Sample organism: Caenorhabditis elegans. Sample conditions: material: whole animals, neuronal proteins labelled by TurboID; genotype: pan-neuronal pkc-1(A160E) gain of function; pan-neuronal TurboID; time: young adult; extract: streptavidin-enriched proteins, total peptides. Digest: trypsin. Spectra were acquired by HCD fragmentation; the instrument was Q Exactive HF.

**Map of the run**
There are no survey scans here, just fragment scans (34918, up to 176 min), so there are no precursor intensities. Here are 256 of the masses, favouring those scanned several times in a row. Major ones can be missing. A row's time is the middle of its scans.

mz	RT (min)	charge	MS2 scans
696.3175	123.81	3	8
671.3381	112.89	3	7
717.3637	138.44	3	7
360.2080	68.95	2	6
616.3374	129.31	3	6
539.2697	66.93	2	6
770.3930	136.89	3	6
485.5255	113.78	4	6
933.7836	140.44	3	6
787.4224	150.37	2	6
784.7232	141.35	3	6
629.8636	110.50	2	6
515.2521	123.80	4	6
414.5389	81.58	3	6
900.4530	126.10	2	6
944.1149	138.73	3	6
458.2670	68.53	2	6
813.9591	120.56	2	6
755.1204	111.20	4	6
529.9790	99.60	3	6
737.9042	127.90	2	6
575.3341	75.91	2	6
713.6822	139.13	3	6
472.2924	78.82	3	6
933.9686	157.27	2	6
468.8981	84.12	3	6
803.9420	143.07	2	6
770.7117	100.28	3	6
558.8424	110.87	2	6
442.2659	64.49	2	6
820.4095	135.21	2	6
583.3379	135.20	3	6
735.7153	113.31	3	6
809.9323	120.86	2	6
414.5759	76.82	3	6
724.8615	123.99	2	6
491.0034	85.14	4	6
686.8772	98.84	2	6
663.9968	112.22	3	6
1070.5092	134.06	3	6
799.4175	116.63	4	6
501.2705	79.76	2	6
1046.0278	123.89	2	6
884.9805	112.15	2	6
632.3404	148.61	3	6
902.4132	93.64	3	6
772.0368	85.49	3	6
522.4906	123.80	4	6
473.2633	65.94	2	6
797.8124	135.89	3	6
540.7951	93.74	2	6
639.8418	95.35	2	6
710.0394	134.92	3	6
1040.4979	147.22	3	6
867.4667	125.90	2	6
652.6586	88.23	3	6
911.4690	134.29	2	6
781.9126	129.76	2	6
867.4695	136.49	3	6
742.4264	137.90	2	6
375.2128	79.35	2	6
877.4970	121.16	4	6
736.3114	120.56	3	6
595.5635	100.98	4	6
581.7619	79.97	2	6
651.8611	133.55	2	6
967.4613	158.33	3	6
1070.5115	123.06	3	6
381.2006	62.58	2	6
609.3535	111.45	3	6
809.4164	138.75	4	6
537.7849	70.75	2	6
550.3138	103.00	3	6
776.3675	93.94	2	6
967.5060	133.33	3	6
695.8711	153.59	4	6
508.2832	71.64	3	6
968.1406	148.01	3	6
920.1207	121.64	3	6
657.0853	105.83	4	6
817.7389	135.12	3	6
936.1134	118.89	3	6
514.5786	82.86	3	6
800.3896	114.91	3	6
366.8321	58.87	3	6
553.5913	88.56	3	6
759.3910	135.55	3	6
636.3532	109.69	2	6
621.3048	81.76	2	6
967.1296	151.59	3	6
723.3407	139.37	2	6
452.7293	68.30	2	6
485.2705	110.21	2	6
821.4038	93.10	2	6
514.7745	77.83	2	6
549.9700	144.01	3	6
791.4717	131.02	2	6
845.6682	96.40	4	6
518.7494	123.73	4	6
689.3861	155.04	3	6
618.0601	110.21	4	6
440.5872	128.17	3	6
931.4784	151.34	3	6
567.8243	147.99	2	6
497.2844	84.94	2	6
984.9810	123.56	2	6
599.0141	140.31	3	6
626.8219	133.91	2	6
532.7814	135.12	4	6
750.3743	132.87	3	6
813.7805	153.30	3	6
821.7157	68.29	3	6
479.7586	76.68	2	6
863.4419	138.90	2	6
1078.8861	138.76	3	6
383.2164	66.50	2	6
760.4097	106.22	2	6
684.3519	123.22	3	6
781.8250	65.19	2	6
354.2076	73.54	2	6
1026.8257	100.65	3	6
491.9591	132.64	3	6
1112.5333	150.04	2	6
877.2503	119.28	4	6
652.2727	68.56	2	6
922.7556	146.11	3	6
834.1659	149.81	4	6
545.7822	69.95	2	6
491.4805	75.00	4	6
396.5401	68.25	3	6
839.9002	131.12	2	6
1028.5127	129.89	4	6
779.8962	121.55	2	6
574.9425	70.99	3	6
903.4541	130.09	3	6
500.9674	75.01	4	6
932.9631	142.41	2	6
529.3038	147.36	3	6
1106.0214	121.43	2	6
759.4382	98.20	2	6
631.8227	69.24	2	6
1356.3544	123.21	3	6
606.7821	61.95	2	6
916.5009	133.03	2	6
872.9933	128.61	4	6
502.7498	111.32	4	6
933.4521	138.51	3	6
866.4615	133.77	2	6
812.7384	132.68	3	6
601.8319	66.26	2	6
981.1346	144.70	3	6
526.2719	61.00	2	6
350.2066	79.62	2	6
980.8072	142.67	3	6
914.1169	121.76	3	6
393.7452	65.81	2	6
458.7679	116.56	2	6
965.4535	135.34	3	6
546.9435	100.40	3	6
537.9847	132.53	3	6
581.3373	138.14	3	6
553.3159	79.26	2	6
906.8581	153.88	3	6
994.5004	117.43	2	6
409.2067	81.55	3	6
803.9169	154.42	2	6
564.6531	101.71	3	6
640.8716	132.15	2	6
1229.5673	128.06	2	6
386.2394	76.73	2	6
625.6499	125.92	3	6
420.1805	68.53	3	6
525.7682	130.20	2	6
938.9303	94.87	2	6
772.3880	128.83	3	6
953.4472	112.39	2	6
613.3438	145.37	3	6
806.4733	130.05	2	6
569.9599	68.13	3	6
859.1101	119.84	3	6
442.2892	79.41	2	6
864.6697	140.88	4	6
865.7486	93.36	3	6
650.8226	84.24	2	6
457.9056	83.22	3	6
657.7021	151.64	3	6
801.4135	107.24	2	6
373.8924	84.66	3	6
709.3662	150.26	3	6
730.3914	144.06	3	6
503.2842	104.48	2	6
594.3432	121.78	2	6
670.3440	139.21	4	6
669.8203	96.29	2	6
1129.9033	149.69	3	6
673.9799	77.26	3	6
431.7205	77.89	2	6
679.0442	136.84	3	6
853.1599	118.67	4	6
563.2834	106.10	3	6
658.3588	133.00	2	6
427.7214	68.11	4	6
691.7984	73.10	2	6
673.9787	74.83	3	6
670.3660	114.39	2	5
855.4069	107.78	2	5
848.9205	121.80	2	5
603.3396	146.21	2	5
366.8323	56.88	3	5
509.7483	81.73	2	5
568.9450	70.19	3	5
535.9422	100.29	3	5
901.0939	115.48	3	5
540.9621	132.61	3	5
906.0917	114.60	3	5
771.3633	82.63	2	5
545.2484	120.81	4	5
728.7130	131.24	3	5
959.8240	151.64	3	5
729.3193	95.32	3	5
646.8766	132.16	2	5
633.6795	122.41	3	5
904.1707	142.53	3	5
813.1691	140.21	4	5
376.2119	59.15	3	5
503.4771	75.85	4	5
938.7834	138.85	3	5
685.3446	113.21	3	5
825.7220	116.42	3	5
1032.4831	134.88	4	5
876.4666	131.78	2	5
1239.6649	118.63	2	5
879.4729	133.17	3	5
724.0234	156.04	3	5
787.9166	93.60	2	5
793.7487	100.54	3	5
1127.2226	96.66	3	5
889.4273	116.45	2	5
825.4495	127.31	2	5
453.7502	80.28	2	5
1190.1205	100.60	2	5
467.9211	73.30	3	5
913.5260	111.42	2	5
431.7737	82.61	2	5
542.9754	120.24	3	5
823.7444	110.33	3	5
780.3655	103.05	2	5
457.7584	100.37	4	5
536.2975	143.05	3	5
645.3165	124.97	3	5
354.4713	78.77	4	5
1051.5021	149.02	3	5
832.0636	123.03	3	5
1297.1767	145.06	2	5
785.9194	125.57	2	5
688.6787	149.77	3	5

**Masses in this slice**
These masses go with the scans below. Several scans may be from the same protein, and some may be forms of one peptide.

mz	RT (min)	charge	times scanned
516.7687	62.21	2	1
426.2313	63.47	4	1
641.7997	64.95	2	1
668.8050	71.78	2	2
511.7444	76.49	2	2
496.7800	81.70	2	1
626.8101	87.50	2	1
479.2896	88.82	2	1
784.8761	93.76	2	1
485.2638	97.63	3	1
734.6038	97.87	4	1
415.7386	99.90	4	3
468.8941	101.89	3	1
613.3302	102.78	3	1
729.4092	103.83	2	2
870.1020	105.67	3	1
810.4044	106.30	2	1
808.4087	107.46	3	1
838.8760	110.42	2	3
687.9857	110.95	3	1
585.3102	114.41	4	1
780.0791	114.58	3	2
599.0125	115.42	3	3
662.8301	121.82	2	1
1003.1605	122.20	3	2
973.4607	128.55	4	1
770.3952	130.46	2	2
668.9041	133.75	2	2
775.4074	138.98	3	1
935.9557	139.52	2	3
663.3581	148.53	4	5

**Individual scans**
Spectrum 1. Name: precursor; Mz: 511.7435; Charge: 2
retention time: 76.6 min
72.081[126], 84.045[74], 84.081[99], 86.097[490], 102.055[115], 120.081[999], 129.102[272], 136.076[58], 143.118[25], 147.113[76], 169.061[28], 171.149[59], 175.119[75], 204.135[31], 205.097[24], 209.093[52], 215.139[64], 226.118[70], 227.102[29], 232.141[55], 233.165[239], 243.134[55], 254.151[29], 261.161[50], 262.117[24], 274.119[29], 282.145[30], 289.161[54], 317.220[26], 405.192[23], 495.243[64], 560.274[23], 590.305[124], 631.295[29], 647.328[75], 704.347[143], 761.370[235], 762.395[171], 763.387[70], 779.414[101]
Suggested sequence: GGFGGGPGFGGR (99%)
Protein: FIP (Fungus-Induced Protein) Related (fipr-21, Q20277)
Ion assignments:
| m/z | ion |
|---|---|
| 120.081 | imm. F |
| 175.119 | y1 |
| 205.097 | internal GF |
| 232.141 | y2 |
| 262.117 | b3 |
| 289.161 | y3 |
| 590.305 | y6 |
| 647.328 | y7 |
| 704.347 | y8 |
| 761.370 | y9 |

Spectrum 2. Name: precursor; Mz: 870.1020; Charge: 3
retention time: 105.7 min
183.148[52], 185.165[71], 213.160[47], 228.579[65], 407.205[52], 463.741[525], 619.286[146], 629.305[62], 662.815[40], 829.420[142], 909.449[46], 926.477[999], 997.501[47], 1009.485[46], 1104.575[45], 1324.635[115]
Suggested sequence: LTNAEEHLTISDVSTAPPIPDTMR (90%)
Protein: RNA polymerase II transcription factor SIII p18 subunit (elb-1, G5ECR7)
Ion assignments:
| m/z | ion |
|---|---|
| 407.205 | y3 |
| 463.741 | y8^2 |
| 619.286 | y5 |
| 662.815 | b12^2 |
| 829.420 | y7 |
| 909.449 | y8-NH3 |
| 926.477 | y8 |
| 997.501 | y9 |
| 1009.485 | b9 |
| 1104.575 | b10-H2O |
| 1324.635 | b12 |

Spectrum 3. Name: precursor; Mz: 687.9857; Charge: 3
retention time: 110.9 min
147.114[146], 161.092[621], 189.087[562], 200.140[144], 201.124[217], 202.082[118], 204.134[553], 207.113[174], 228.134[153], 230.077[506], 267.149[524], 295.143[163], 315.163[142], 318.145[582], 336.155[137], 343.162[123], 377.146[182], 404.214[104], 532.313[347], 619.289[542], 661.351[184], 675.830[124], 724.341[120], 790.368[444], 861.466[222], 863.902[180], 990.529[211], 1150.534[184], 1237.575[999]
Suggested sequence: TSFFDNISC[Carbamidomethyl]ESLEKAEGK (99%)
Protein: Protein LSM14 homolog car-1 (car-1, Q9XW17)
Ion assignments:
| m/z | ion |
|---|---|
| 147.114 | y1 |
| 161.092 | a2 |
| 189.087 | b2 |
| 200.140 | internal KA |
| 201.124 | internal IS |
| 202.082 | internal DN-CO |
| 204.134 | y2 |
| 228.134 | internal NI |
| 230.077 | internal DN |
| 267.149 | internal FF-CO |
| 295.143 | internal FF |
| 315.163 | y3-H2O |
| 318.145 | b3-H2O |
| 336.155 | b3 |
| 343.162 | internal DNI |
| 377.146 | internal FDN |
| 404.214 | y4 |
| 532.313 | y5 |
| 619.289 | y11^2 |
| 661.351 | y6 |
| 675.830 | y12^2 |
| 724.341 | y13-NH3^2 |
| 790.368 | y14^2 |
| 861.466 | y8 |
| 863.902 | y15^2 |
| 1150.534 | y10 |
| 1237.575 | y11 |

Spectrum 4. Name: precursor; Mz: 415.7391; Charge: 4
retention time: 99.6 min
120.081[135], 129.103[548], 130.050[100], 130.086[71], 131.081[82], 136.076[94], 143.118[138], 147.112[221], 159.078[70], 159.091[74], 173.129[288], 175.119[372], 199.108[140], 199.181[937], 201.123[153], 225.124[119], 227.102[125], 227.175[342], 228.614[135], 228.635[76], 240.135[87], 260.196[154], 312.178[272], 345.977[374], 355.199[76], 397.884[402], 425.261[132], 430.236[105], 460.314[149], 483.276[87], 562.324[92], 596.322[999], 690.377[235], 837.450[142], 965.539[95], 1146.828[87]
Suggested sequence: [Acetyl]-SLIIPEKFQHIHR (99%)
Protein: Small ribosomal subunit protein uS13 (rps-18, O18240)
Ion assignments:
| m/z | ion |
|---|---|
| 120.081 | imm. F |
| 130.050 | b1 |
| 175.119 | y1 |
| 199.108 | internal PE-CO |
| 199.181 | internal LI-CO |
| 225.124 | b2-H2O |
| 227.102 | internal PE |
| 227.175 | internal LI |
| 312.178 | y2 |
| 355.199 | internal PEK |
| 397.884 | y9^3 |
| 425.261 | y3 |
| 483.276 | y7^2 |
| 562.324 | y4 |
| 596.322 | y9^2 |
| 690.377 | y5 |
| 837.450 | y6 |
| 965.539 | y7 |

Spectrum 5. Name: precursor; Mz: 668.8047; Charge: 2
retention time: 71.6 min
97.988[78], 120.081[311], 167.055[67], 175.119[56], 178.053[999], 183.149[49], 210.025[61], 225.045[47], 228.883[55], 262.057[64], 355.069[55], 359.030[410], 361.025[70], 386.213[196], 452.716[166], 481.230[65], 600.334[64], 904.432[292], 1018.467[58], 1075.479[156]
Suggested sequence: GGFGGGPGSNYGPGR (90%)
Protein: FIP (Fungus-Induced Protein) Related (fipr-21, Q20277)
Ion assignments:
| m/z | ion |
|---|---|
| 120.081 | imm. F |
| 175.119 | y1 |
| 386.213 | y4 |
| 452.716 | y9^2 |
| 481.230 | y10^2 |
| 904.432 | y9 |
| 1018.467 | y11 |
| 1075.479 | y12 |

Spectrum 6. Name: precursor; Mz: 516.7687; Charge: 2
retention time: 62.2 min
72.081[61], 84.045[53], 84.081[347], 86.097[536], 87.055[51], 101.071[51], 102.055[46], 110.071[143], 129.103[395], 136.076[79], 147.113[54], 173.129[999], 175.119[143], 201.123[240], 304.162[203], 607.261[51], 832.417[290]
Suggested sequence: unassigned

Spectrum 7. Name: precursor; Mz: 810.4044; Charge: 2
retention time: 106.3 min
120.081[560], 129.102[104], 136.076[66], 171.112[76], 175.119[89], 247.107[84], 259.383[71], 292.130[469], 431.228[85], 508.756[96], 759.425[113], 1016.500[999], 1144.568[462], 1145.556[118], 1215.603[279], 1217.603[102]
Suggested sequence: SGFIAGAPC[Carbamidomethyl]PITLC[Carbamidomethyl]R (90%)
Protein: Medium-chain acyl-CoA ligase ACSF2, mitochondrial (acs-1, Q9UAV8)
Ion assignments:
| m/z | ion |
|---|---|
| 120.081 | imm. F |
| 175.119 | y1 |
| 292.130 | b3 |
| 508.756 | y8^2 |
| 759.425 | y6 |
| 1016.500 | y8 |
| 1144.568 | y10 |
| 1215.603 | y11 |

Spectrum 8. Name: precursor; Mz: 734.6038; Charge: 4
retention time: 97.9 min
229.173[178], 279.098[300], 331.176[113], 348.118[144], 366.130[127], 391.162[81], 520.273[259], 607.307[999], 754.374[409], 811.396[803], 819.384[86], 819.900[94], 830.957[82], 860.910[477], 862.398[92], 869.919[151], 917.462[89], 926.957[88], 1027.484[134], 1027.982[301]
Suggested sequence: LDEDGNKSQLLHDTATLSDAGFSSTNAK (90%)
Protein: RNA polymerase II transcription factor SIII p18 subunit (elb-1, G5ECR7)
Ion assignments:
| m/z | ion |
|---|---|
| 391.162 | internal DAGF |
| 520.273 | y5 |
| 607.307 | y6 |
| 754.374 | y7 |
| 811.396 | y8 |
| 819.384 | b15^2 |
| 860.910 | b16-H2O^2 |
| 869.919 | b16^2 |
| 917.462 | b17-H2O^2 |
| 1027.484 | b19^2 |
| 1027.982 | b19^2 M+1 |

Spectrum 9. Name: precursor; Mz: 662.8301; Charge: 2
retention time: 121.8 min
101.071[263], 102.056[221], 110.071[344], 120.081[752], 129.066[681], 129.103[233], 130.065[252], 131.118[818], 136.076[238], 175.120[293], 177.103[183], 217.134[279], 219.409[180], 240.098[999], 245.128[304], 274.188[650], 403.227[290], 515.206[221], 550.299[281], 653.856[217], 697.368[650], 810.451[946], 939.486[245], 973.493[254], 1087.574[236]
Suggested sequence: [Acetyl]-SQQELFFEVR (99%)
Protein: RNA polymerase II transcription factor SIII p18 subunit (elb-1, G5ECR7)
Ion assignments:
| m/z | ion |
|---|---|
| 101.071 | imm. Q |
| 102.056 | a1 |
| 120.081 | imm. F |
| 175.120 | y1 |
| 240.098 | b2-H2O |
| 274.188 | y2 |
| 403.227 | y3 |
| 515.206 | b4 |
| 550.299 | y4 |
| 697.368 | y5 |
| 810.451 | y6 |
| 939.486 | y7 |

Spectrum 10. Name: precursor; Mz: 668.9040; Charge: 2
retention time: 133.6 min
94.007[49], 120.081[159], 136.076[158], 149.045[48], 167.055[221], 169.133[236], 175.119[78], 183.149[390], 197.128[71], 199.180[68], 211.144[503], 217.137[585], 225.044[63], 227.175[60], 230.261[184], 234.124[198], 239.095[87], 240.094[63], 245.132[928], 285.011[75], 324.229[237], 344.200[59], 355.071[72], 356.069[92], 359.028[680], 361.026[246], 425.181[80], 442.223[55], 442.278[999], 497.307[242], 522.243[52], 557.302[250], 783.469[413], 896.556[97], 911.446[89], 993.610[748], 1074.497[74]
Suggested sequence: LMVPLLIDPAVR (99%)
Protein: Acetylcholine regulator unc-18 (unc-18, P34815)
Ion assignments:
| m/z | ion |
|---|---|
| 169.133 | internal VP-CO |
| 175.119 | y1 |
| 183.149 | internal PL-CO |
| 197.128 | internal VP |
| 199.180 | internal LL-CO |
| 211.144 | internal PL |
| 217.137 | a2 |
| 227.175 | internal LL |
| 245.132 | b2 |
| 324.229 | internal PLL |
| 344.200 | b3 |
| 442.278 | y4 |
| 497.307 | y9^2 |
| 557.302 | y5 |
| 783.469 | y7 |
| 896.556 | y8 |
| 993.610 | y9 |

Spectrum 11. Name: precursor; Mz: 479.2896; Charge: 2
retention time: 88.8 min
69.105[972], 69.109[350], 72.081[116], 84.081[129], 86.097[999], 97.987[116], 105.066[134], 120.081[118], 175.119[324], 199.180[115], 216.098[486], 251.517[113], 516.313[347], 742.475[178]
Suggested sequence: SQLIIIDR (90%)
Protein: Acetylcholine regulator unc-18 (unc-18, P34815)
Ion assignments:
| m/z | ion |
|---|---|
| 86.097 | imm. L/I |
| 175.119 | y1 |
| 216.098 | b2 |
| 516.313 | y4 |
| 742.475 | y6 |

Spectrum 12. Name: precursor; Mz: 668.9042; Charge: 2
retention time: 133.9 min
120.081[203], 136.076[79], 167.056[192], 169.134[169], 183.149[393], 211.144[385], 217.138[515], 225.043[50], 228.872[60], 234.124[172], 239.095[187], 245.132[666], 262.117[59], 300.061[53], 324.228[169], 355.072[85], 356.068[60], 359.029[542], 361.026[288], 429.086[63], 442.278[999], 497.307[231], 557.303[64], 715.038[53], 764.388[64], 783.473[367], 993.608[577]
The same precursor as scan 10 and at about the same time. The peaks in common include that scan's b2, y4, y5, y7, y9 and y9^2.
Suggested sequence: LMVPLLIDPAVR (90%)
Protein: Acetylcholine regulator unc-18 (unc-18, P34815)
Ion assignments:
| m/z | ion |
|---|---|
| 183.149 | internal PL-CO |
| 211.144 | internal PL |
| 217.138 | a2 |
| 245.132 | b2 |
| 324.228 | internal PLL |
| 442.278 | y4 |
| 497.307 | y9^2 |
| 557.303 | y5 |
| 783.473 | y7 |
| 993.608 | y9 |

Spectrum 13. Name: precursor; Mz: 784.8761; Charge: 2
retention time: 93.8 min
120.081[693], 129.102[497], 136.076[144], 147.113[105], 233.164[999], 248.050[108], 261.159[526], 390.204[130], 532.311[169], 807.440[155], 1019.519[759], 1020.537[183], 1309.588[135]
Suggested sequence: FLEC[Carbamidomethyl]PDFQSQVAK (99%)
Protein: Serine/threonine protein phosphatase 2A regulatory subunit (pptr-2, A9UJN4)
Ion assignments:
| m/z | ion |
|---|---|
| 120.081 | imm. F |
| 129.102 | y1-H2O |
| 147.113 | y1 |
| 233.164 | a2 |
| 261.159 | b2 |
| 390.204 | b3 |
| 532.311 | y5 |
| 807.440 | y7 |
| 1019.519 | y9 |

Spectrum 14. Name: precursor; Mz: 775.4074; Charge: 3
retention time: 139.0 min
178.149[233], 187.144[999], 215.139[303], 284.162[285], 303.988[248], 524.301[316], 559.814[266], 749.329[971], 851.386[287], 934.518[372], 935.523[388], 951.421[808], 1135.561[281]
Suggested sequence: SHLIAGGLAGGLAAALTTPMDC[Carbamidomethyl]VK (90%)
Protein: Mitoferrin (mfn-1, Q23125)
Ion assignments:
| m/z | ion |
|---|---|
| 187.144 | internal LT-CO |
| 215.139 | internal LT |
| 524.301 | b12^2 |
| 559.814 | b13^2 |
| 749.329 | y6 |
| 934.518 | b11 |
| 935.523 | b11 M+1 |
| 951.421 | y8 |
| 1135.561 | y10 |

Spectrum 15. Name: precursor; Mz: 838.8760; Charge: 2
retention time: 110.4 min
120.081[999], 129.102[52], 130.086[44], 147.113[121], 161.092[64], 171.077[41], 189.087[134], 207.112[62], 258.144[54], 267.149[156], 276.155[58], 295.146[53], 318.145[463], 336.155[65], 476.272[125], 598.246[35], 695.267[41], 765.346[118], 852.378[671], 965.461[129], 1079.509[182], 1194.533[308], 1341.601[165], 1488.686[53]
Against scan 3, the neutral mass is about 385.20 Da lighter. The peaks in common include scan 3's b2, b3 and y1. Shifted by that mass: scan 3's y6 to 276.155 (y2 here), y8 to 476.272 (y4 here), y10 to 765.346 (y6 here), y11 to 852.378 (y7 here).
Suggested sequence: TSFFDNISC[Carbamidomethyl]ESLEK (99%)
Protein: Protein LSM14 homolog car-1 (car-1, Q9XW17)
Ion assignments:
| m/z | ion |
|---|---|
| 120.081 | imm. F |
| 129.102 | y1-H2O |
| 130.086 | y1-NH3 |
| 147.113 | y1 |
| 161.092 | a2 |
| 171.077 | b2-H2O |
| 189.087 | b2 |
| 258.144 | y2-H2O |
| 267.149 | internal FF-CO |
| 276.155 | y2 |
| 295.146 | internal FF |
| 318.145 | b3-H2O |
| 336.155 | b3 |
| 476.272 | y4 |
| 598.246 | b5 |
| 695.267 | b6-NH3 |
| 765.346 | y6 |
| 852.378 | y7 |
| 965.461 | y8 |
| 1079.509 | y9 |
| 1194.533 | y10 |
| 1341.601 | y11 |

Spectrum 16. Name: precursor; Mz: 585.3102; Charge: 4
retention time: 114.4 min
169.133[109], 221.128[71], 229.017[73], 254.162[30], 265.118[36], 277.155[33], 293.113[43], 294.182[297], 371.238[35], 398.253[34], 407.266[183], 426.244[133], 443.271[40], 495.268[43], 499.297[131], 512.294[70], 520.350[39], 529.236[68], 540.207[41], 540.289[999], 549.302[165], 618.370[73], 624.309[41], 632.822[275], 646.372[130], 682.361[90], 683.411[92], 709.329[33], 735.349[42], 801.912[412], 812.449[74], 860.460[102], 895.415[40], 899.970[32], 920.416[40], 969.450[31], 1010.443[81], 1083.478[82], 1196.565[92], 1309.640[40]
Suggested sequence: RPTANPVAARDDVYEYIIFK (99%)
Protein: Protein LSM14 homolog car-1 (car-1, Q9XW17)
Ion assignments:
| m/z | ion |
|---|---|
| 254.162 | b2 |
| 265.118 | internal YE-CO |
| 277.155 | y2-NH3 |
| 293.113 | internal YE |
| 294.182 | y2 |
| 398.253 | a4 |
| 407.266 | y3 |
| 426.244 | b4 |
| 512.294 | a5 |
| 520.350 | y4 |
| 540.289 | b5 |
| 624.309 | b12-NH3^2 |
| 632.822 | b12^2 |
| 682.361 | b13^2 |
| 683.411 | y5 |
| 801.912 | y13^2 |
| 812.449 | y6 |
| 899.970 | y15^2 |
Probably mixed in: RTIQFVDWC[Carbamidomethyl]PTGFK [z=3] - b3 371.238, b4 499.297, y5 549.302, b5 646.372, y6 709.329, b7 860.460, y7 895.415, y8 1010.443

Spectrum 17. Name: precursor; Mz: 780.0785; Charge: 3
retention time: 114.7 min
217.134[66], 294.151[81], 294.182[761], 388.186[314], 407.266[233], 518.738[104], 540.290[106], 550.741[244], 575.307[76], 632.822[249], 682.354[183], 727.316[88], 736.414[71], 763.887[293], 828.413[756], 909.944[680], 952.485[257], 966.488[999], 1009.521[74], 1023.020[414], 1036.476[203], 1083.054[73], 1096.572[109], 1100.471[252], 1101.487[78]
Same neutral mass as scan 16, at another charge and at about the same time. Recurring here: that scan's b5, b12^2, b13^2, y2 and y3.
Suggested sequence: RPTANPVAARDDVYEYIIFK (99%)
Protein: Protein LSM14 homolog car-1 (car-1, Q9XW17)
Ion assignments:
| m/z | ion |
|---|---|
| 294.182 | y2 |
| 407.266 | y3 |
| 540.290 | b5 |
| 575.307 | b11^2 |
| 632.822 | b12^2 |
| 682.354 | b13^2 |
| 736.414 | b7 |
| 763.887 | b14^2 |
| 828.413 | b15^2 |
| 909.944 | b16^2 |
| 966.488 | b17^2 |
| 1023.020 | b18^2 |
| 1083.054 | y19-NH3^2 |
| 1096.572 | b19^2 |

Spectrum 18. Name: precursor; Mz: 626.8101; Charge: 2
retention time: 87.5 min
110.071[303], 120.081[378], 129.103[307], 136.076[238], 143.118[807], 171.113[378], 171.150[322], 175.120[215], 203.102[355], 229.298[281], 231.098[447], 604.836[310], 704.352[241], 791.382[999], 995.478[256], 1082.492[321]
Suggested sequence: GLSGFSC[Carbamidomethyl]GLQAR (90%)
Protein: Mitoferrin (mfn-1, Q23125)
Ion assignments:
| m/z | ion |
|---|---|
| 120.081 | imm. F |
| 143.118 | a2 |
| 171.113 | b2 |
| 175.120 | y1 |
| 704.352 | y6 |
| 791.382 | y7 |
| 995.478 | y9 |
| 1082.492 | y10 |

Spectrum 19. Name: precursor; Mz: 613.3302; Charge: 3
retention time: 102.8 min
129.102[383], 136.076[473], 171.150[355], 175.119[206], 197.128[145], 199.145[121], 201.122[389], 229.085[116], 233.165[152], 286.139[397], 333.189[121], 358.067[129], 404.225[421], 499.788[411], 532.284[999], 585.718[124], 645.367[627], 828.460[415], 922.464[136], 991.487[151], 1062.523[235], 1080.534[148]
Suggested sequence: VVTVAHDEASALLQAASR (90%)
Protein: K Homology domain-containing protein (nova-1, A0A4V0ILI5)
Ion assignments:
| m/z | ion |
|---|---|
| 171.150 | a2 |
| 175.119 | y1 |
| 199.145 | b2 |
| 201.122 | internal VT |
| 333.189 | y3 |
| 404.225 | y4 |
| 532.284 | y5 |
| 645.367 | y6 |
| 922.464 | b9 |
| 991.487 | b10-H2O |
| 1062.523 | b11-H2O |
| 1080.534 | b11 |

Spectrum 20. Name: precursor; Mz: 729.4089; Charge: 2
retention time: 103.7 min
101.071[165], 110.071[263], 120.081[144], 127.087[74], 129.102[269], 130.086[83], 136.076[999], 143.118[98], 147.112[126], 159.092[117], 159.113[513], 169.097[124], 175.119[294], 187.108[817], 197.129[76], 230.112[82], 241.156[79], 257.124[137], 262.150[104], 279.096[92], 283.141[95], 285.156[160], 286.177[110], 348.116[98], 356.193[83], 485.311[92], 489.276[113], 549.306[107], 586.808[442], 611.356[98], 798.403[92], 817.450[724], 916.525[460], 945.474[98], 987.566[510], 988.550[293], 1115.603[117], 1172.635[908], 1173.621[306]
Suggested sequence: SVVGQAVSQLNLSR (99%)
Protein: MFS domain-containing protein (mct-4, H2L0E6)
Ion assignments:
| m/z | ion |
|---|---|
| 101.071 | imm. Q |
| 159.113 | a2 |
| 169.097 | b2-H2O |
| 175.119 | y1 |
| 187.108 | b2 |
| 257.124 | internal GQA |
| 262.150 | y2 |
| 285.156 | internal VGQ |
| 286.177 | b3 |
| 356.193 | internal QLN |
| 489.276 | y4 |
| 549.306 | y10-H2O^2 |
| 817.450 | y7 |
| 916.525 | y8 |
| 987.566 | y9 |
| 1115.603 | y10 |
| 1172.635 | y11 |

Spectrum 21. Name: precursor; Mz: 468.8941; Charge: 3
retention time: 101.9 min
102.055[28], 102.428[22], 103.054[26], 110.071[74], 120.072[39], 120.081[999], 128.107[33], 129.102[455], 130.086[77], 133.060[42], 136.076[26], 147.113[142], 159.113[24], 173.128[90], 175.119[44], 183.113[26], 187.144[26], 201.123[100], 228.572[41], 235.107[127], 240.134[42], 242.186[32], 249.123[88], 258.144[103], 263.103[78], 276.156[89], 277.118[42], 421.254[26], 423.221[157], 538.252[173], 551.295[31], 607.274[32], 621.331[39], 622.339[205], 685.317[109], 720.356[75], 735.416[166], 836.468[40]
Suggested sequence: LKFESDFDFEK (99%)
Protein: Protein LSM14 homolog car-1 (car-1, Q9XW17)
Ion assignments:
| m/z | ion |
|---|---|
| 102.055 | imm. E |
| 120.081 | imm. F |
| 129.102 | y1-H2O |
| 130.086 | y1-NH3 |
| 147.113 | y1 |
| 235.107 | internal DF-CO |
| 242.186 | b2 |
| 249.123 | internal FE-CO |
| 258.144 | y2-H2O |
| 263.103 | internal DF |
| 276.156 | y2 |
| 277.118 | internal FE |
| 423.221 | y3 |
| 538.252 | y4 |
| 685.317 | y5 |
| 720.356 | b6 |

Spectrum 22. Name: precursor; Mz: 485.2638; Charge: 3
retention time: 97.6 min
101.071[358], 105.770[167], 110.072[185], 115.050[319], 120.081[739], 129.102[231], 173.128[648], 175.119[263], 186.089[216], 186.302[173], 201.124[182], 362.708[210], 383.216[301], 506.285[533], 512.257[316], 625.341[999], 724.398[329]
Suggested sequence: GGQSLSSLVLEHAR (99%)
Protein: TPR_MLP1_2 domain-containing protein (npp-21, Q5WRT9)
Ion assignments:
| m/z | ion |
|---|---|
| 101.071 | imm. Q |
| 110.072 | imm. H |
| 115.050 | b2 |
| 173.128 | internal SL-CO |
| 175.119 | y1 |
| 186.089 | internal GQ |
| 201.124 | internal SL |
| 362.708 | y6^2 |
| 383.216 | y3 |
| 506.285 | y9^2 |
| 512.257 | y4 |
| 625.341 | y5 |

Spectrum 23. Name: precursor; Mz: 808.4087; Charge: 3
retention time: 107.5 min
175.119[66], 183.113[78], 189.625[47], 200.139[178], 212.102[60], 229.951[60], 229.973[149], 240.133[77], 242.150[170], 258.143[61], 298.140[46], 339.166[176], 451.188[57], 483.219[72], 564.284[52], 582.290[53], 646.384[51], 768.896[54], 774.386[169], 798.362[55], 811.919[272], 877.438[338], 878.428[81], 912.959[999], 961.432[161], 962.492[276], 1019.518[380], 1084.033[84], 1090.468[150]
Suggested sequence: GSLQNVAMSSSC[Carbamidomethyl]PRPISSLIYR (90%)
Protein: Transmembrane protein 33 homolog (npp-25, Q9XWV0)
Ion assignments:
| m/z | ion |
|---|---|
| 175.119 | y1 |
| 240.133 | b3-H2O |
| 242.150 | internal LQ |
| 258.143 | b3 |
| 483.219 | b5-NH3 |
| 582.290 | b6-NH3 |
| 811.919 | y14^2 |
| 877.438 | y15^2 |
| 912.959 | y16^2 |
| 962.492 | y17^2 |
| 1019.518 | y18^2 |

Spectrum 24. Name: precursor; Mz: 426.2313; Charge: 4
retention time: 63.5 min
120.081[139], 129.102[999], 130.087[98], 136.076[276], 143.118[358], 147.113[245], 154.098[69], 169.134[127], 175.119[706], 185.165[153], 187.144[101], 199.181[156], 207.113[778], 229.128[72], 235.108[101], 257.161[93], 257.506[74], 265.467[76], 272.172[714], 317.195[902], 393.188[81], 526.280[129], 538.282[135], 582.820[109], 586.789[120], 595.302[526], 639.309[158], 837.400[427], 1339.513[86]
Suggested sequence: SFGTEKRPTANPVAAR (90%)
Protein: Protein LSM14 homolog car-1 (car-1, Q9XW17)
Ion assignments:
| m/z | ion |
|---|---|
| 120.081 | imm. F |
| 175.119 | y1 |
| 207.113 | a2 |
| 229.128 | y2-NH3 |
| 235.108 | b2 |
| 257.161 | y5^2 |
| 317.195 | y3 |
| 538.282 | b10^2 |
| 586.789 | b11-NH3^2 |
| 595.302 | b11^2 |

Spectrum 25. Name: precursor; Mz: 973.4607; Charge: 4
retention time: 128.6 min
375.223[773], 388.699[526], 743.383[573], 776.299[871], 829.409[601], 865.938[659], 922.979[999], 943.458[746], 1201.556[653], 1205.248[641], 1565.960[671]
Suggested sequence: VLDKEQGDKIFDDGVALPTAFEDDAGSNNSGFYDLK (60%); something else (40%)
Protein: Ubiquitin carboxyl-terminal hydrolase 14 (usp-14, Q17361), if the peptide is right
Ion assignments:
| m/z | ion |
|---|---|
| 375.223 | y3 |
| 829.409 | y7 |
| 865.938 | b16^2 |
| 943.458 | y8 |
| 1201.556 | y11 |

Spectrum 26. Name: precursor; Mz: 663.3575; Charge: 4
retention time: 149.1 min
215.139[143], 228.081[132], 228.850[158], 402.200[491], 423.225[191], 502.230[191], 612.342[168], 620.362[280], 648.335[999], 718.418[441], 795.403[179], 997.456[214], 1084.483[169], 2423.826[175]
Suggested sequence: SKGEPIKPFAAILTLSDSFPQFEK (90%)
Protein: Ubiquitin carboxyl-terminal hydrolase 14 (usp-14, Q17361)
Ion assignments:
| m/z | ion |
|---|---|
| 215.139 | internal LT |
| 402.200 | b4 |
| 423.225 | y3 |
| 502.230 | internal PQFE |
| 612.342 | b6 |
| 620.362 | b12^2 |
| 648.335 | y5 |
| 718.418 | b14-H2O^2 |
| 795.403 | y6 |
| 997.456 | y8 |
| 1084.483 | y9 |

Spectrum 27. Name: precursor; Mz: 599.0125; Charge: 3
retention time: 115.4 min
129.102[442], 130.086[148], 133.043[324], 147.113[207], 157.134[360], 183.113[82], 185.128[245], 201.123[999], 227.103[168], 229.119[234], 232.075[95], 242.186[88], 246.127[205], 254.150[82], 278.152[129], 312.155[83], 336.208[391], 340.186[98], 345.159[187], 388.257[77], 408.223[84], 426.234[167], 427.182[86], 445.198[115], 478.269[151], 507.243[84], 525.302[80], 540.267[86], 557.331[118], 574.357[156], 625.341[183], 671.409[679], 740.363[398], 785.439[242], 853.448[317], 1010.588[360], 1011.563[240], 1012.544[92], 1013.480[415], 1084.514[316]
Suggested sequence: DLDTIKVPELPSVAAVK (90%)
Protein: Delta(12) fatty acid desaturase fat-2 (fat-2, G5EGA5)
Ion assignments:
| m/z | ion |
|---|---|
| 129.102 | y1-H2O |
| 130.086 | y1-NH3 |
| 147.113 | y1 |
| 201.123 | a2 |
| 227.103 | internal PE |
| 229.119 | b2 |
| 242.186 | internal IK |
| 336.208 | y7^2 |
| 340.186 | internal PEL |
| 388.257 | y4 |
| 426.234 | internal PSVAA |
| 427.182 | b4-H2O |
| 445.198 | b4 |
| 525.302 | internal PSVAAV |
| 540.267 | b5-H2O |
| 557.331 | y6-NH3 |
| 574.357 | y6 |
| 671.409 | y7 |
| 785.439 | b7 |
| 1010.588 | y10 |
Probably mixed in: IAC[Carbamidomethyl]LDFSLMK [z=2] - b2 185.128, y2 278.152, b3 345.159, y4 478.269, y5 625.341, y6 740.363, y7 853.448, y8 1013.480, y9 1084.514

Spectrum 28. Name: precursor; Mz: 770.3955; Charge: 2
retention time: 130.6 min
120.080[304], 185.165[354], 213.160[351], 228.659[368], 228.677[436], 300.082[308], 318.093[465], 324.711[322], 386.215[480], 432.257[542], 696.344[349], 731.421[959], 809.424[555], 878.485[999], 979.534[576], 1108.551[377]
Suggested sequence: TGTSDSLFWIGLSR (60%); something else (40%)
Protein: C-type lectin domain-containing protein (clec-83, Q9N3B9), if the peptide is right
Ion assignments:
| m/z | ion |
|---|---|
| 120.080 | imm. F |
| 432.257 | y4 |
| 731.421 | y6 |
| 878.485 | y7 |
| 1108.551 | b10 |

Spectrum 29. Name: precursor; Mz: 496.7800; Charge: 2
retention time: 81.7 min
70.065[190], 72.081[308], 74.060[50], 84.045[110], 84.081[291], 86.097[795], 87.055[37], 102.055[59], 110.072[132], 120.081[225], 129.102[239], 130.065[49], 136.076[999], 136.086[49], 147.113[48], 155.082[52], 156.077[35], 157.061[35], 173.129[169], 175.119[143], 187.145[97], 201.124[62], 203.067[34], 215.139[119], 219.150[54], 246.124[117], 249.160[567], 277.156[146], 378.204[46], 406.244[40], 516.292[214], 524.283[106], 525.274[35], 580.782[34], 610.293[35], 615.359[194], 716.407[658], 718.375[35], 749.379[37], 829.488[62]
Suggested sequence: YLTVNINR (99%)
Protein: Ubiquitin carboxyl-terminal hydrolase 14 (usp-14, Q17361)
Ion assignments:
| m/z | ion |
|---|---|
| 72.081 | imm. V |
| 74.060 | imm. T |
| 86.097 | imm. L/I |
| 87.055 | imm. N |
| 136.076 | imm. Y |
| 173.129 | internal TV-CO |
| 175.119 | y1 |
| 187.145 | internal LT-CO |
| 201.124 | internal TV |
| 215.139 | internal LT |
| 249.160 | a2 |
| 277.156 | b2 |
| 378.204 | b3 |
| 406.244 | y7-H2O^2 |
| 516.292 | y4 |
| 615.359 | y5 |
| 716.407 | y6 |
| 829.488 | y7 |

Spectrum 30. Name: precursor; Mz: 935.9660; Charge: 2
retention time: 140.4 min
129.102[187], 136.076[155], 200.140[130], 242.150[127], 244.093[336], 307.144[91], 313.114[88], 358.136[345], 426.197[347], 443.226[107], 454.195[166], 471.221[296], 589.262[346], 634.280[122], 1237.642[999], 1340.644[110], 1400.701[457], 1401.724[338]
Suggested sequence: GGENIYPTEVEQFLFK (90%)
Protein: Medium-chain acyl-CoA ligase ACSF2, mitochondrial (acs-1, Q9UAV8)
Ion assignments:
| m/z | ion |
|---|---|
| 129.102 | y1-H2O |
| 136.076 | imm. Y |
| 244.093 | b3 |
| 358.136 | b4 |
| 443.226 | a5 |
| 454.195 | b5-NH3 |
| 471.221 | b5 |
| 634.280 | b6 |
| 1237.642 | y10 |
| 1400.701 | y11 |

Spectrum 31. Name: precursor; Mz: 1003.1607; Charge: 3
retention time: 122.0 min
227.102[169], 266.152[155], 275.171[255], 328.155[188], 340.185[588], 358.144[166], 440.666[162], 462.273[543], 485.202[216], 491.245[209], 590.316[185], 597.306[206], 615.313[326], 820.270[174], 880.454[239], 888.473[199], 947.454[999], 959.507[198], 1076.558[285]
Suggested sequence: QFPELPPAPVPTEVAADTAEPMEVSEKQ (90%)
Protein: Ubiquitin carboxyl-terminal hydrolase 14 (usp-14, Q17361)
Ion assignments:
| m/z | ion |
|---|---|
| 227.102 | internal PE |
| 266.152 | internal PPA |
| 275.171 | y2 |
| 340.185 | internal PEL |
| 358.144 | internal EPM |
| 462.273 | internal PPAPV |
| 485.202 | b4-NH3 |
| 491.245 | y4 |
| 590.316 | y5 |
| 597.306 | b5-H2O |
| 615.313 | b5 |
| 880.454 | b8 |
| 947.454 | y8 |
| 959.507 | b9-H2O |

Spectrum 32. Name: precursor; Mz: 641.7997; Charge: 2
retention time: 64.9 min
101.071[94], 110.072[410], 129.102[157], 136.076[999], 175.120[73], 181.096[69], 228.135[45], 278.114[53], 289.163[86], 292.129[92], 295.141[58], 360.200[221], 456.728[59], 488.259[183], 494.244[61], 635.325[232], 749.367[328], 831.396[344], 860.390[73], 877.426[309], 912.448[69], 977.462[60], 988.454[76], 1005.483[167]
Suggested sequence: GGYQQNFQANR (99%)
Protein: Protein LSM14 homolog car-1 (car-1, Q9XW17)
Ion assignments:
| m/z | ion |
|---|---|
| 101.071 | imm. Q |
| 136.076 | imm. Y |
| 175.120 | y1 |
| 278.114 | b3 |
| 289.163 | y2 |
| 292.129 | internal YQ |
| 360.200 | y3 |
| 488.259 | y4 |
| 635.325 | y5 |
| 749.367 | y6 |
| 860.390 | y7-NH3 |
| 877.426 | y7 |
| 988.454 | y8-NH3 |
| 1005.483 | y8 |

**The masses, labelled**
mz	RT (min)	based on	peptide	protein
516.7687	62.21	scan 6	not assigned	-
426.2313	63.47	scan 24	SFGTEKRPTANPVAAR	car-1
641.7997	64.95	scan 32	GGYQQNFQANR	car-1
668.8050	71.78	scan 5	GGFGGGPGSNYGPGR	fipr-21
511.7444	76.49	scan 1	GGFGGGPGFGGR	fipr-21
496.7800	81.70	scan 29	YLTVNINR	usp-14
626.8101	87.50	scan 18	GLSGFSC[Carbamidomethyl]GLQAR	mfn-1
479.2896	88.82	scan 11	SQLIIIDR	unc-18
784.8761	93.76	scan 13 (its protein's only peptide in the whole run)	FLEC[Carbamidomethyl]PDFQSQVAK	pptr-2 (rests on one peptide)
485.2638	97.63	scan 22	GGQSLSSLVLEHAR	npp-21
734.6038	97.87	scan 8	LDEDGNKSQLLHDTATLSDAGFSSTNAK	elb-1
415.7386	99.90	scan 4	[Acetyl]-SLIIPEKFQHIHR	rps-18
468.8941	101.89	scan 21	LKFESDFDFEK	car-1
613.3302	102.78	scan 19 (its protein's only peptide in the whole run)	VVTVAHDEASALLQAASR	nova-1 (rests on one peptide)
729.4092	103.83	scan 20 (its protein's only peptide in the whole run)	SVVGQAVSQLNLSR	mct-4 (rests on one peptide)
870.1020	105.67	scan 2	LTNAEEHLTISDVSTAPPIPDTMR	elb-1
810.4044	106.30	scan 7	SGFIAGAPC[Carbamidomethyl]PITLC[Carbamidomethyl]R	acs-1
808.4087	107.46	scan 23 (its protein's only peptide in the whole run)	GSLQNVAMSSSC[Carbamidomethyl]PRPISSLIYR	npp-25 (rests on one peptide)
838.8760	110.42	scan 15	TSFFDNISC[Carbamidomethyl]ESLEK	car-1
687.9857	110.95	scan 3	TSFFDNISC[Carbamidomethyl]ESLEKAEGK	car-1
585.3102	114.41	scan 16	RPTANPVAARDDVYEYIIFK	car-1
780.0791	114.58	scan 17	RPTANPVAARDDVYEYIIFK	car-1
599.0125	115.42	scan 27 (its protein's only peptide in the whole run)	DLDTIKVPELPSVAAVK	fat-2 (rests on one peptide)
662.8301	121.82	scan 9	[Acetyl]-SQQELFFEVR	elb-1
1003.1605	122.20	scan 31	QFPELPPAPVPTEVAADTAEPMEVSEKQ	usp-14
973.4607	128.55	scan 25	VLDKEQGDKIFDDGVALPTAFEDDAGSNNSGFYDLK (uncertain)	usp-14, if the peptide is right
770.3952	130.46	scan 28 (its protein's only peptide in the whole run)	TGTSDSLFWIGLSR (uncertain)	clec-83, if the peptide is right (rests on one peptide)
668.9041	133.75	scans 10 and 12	LMVPLLIDPAVR	unc-18
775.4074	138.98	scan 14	SHLIAGGLAGGLAAALTTPMDC[Carbamidomethyl]VK	mfn-1
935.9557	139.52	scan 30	GGENIYPTEVEQFLFK	acs-1
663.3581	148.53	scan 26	SKGEPIKPFAAILTLSDSFPQFEK	usp-14

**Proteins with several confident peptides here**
- Scans 1 and 5: 2 peptides of FIP (Fungus-Induced Protein) Related (fipr-21, Q20277). These scans cover residues 47-61 and 86-97 of its 112 residues.
- Scans 2, 8 and 9: 3 peptides of RNA polymerase II transcription factor SIII p18 subunit (elb-1, G5ECR7). These scans cover residues 2-11, 50-77 and 88-111 of its 118 residues.
- Scans 3, 15, 16, 17, 21, 24 and 32: 6 peptides of Protein LSM14 homolog car-1 (car-1, Q9XW17). These scans cover residues 43-68, 141-151, 184-194 and 233-250 of its 340 residues.
- Scans 7 and 30: 2 peptides of Medium-chain acyl-CoA ligase ACSF2, mitochondrial (acs-1, Q9UAV8). These scans cover residues 374-388 and 510-525 of its 623 residues.
- Scans 10, 11 and 12: 2 peptides of Acetylcholine regulator unc-18 (unc-18, P34815). These scans cover residues 226-233 and 388-399 of its 591 residues.
- Scans 14 and 18: 2 peptides of Mitoferrin (mfn-1, Q23125). These scans cover residues 207-230 and 271-282 of its 312 residues.
- Scans 26, 29 and 31: 3 peptides of Ubiquitin carboxyl-terminal hydrolase 14 (usp-14, Q17361). These scans cover residues 163-186, 293-300 and 462-489 of its 489 residues. Scan 25 may belong here too.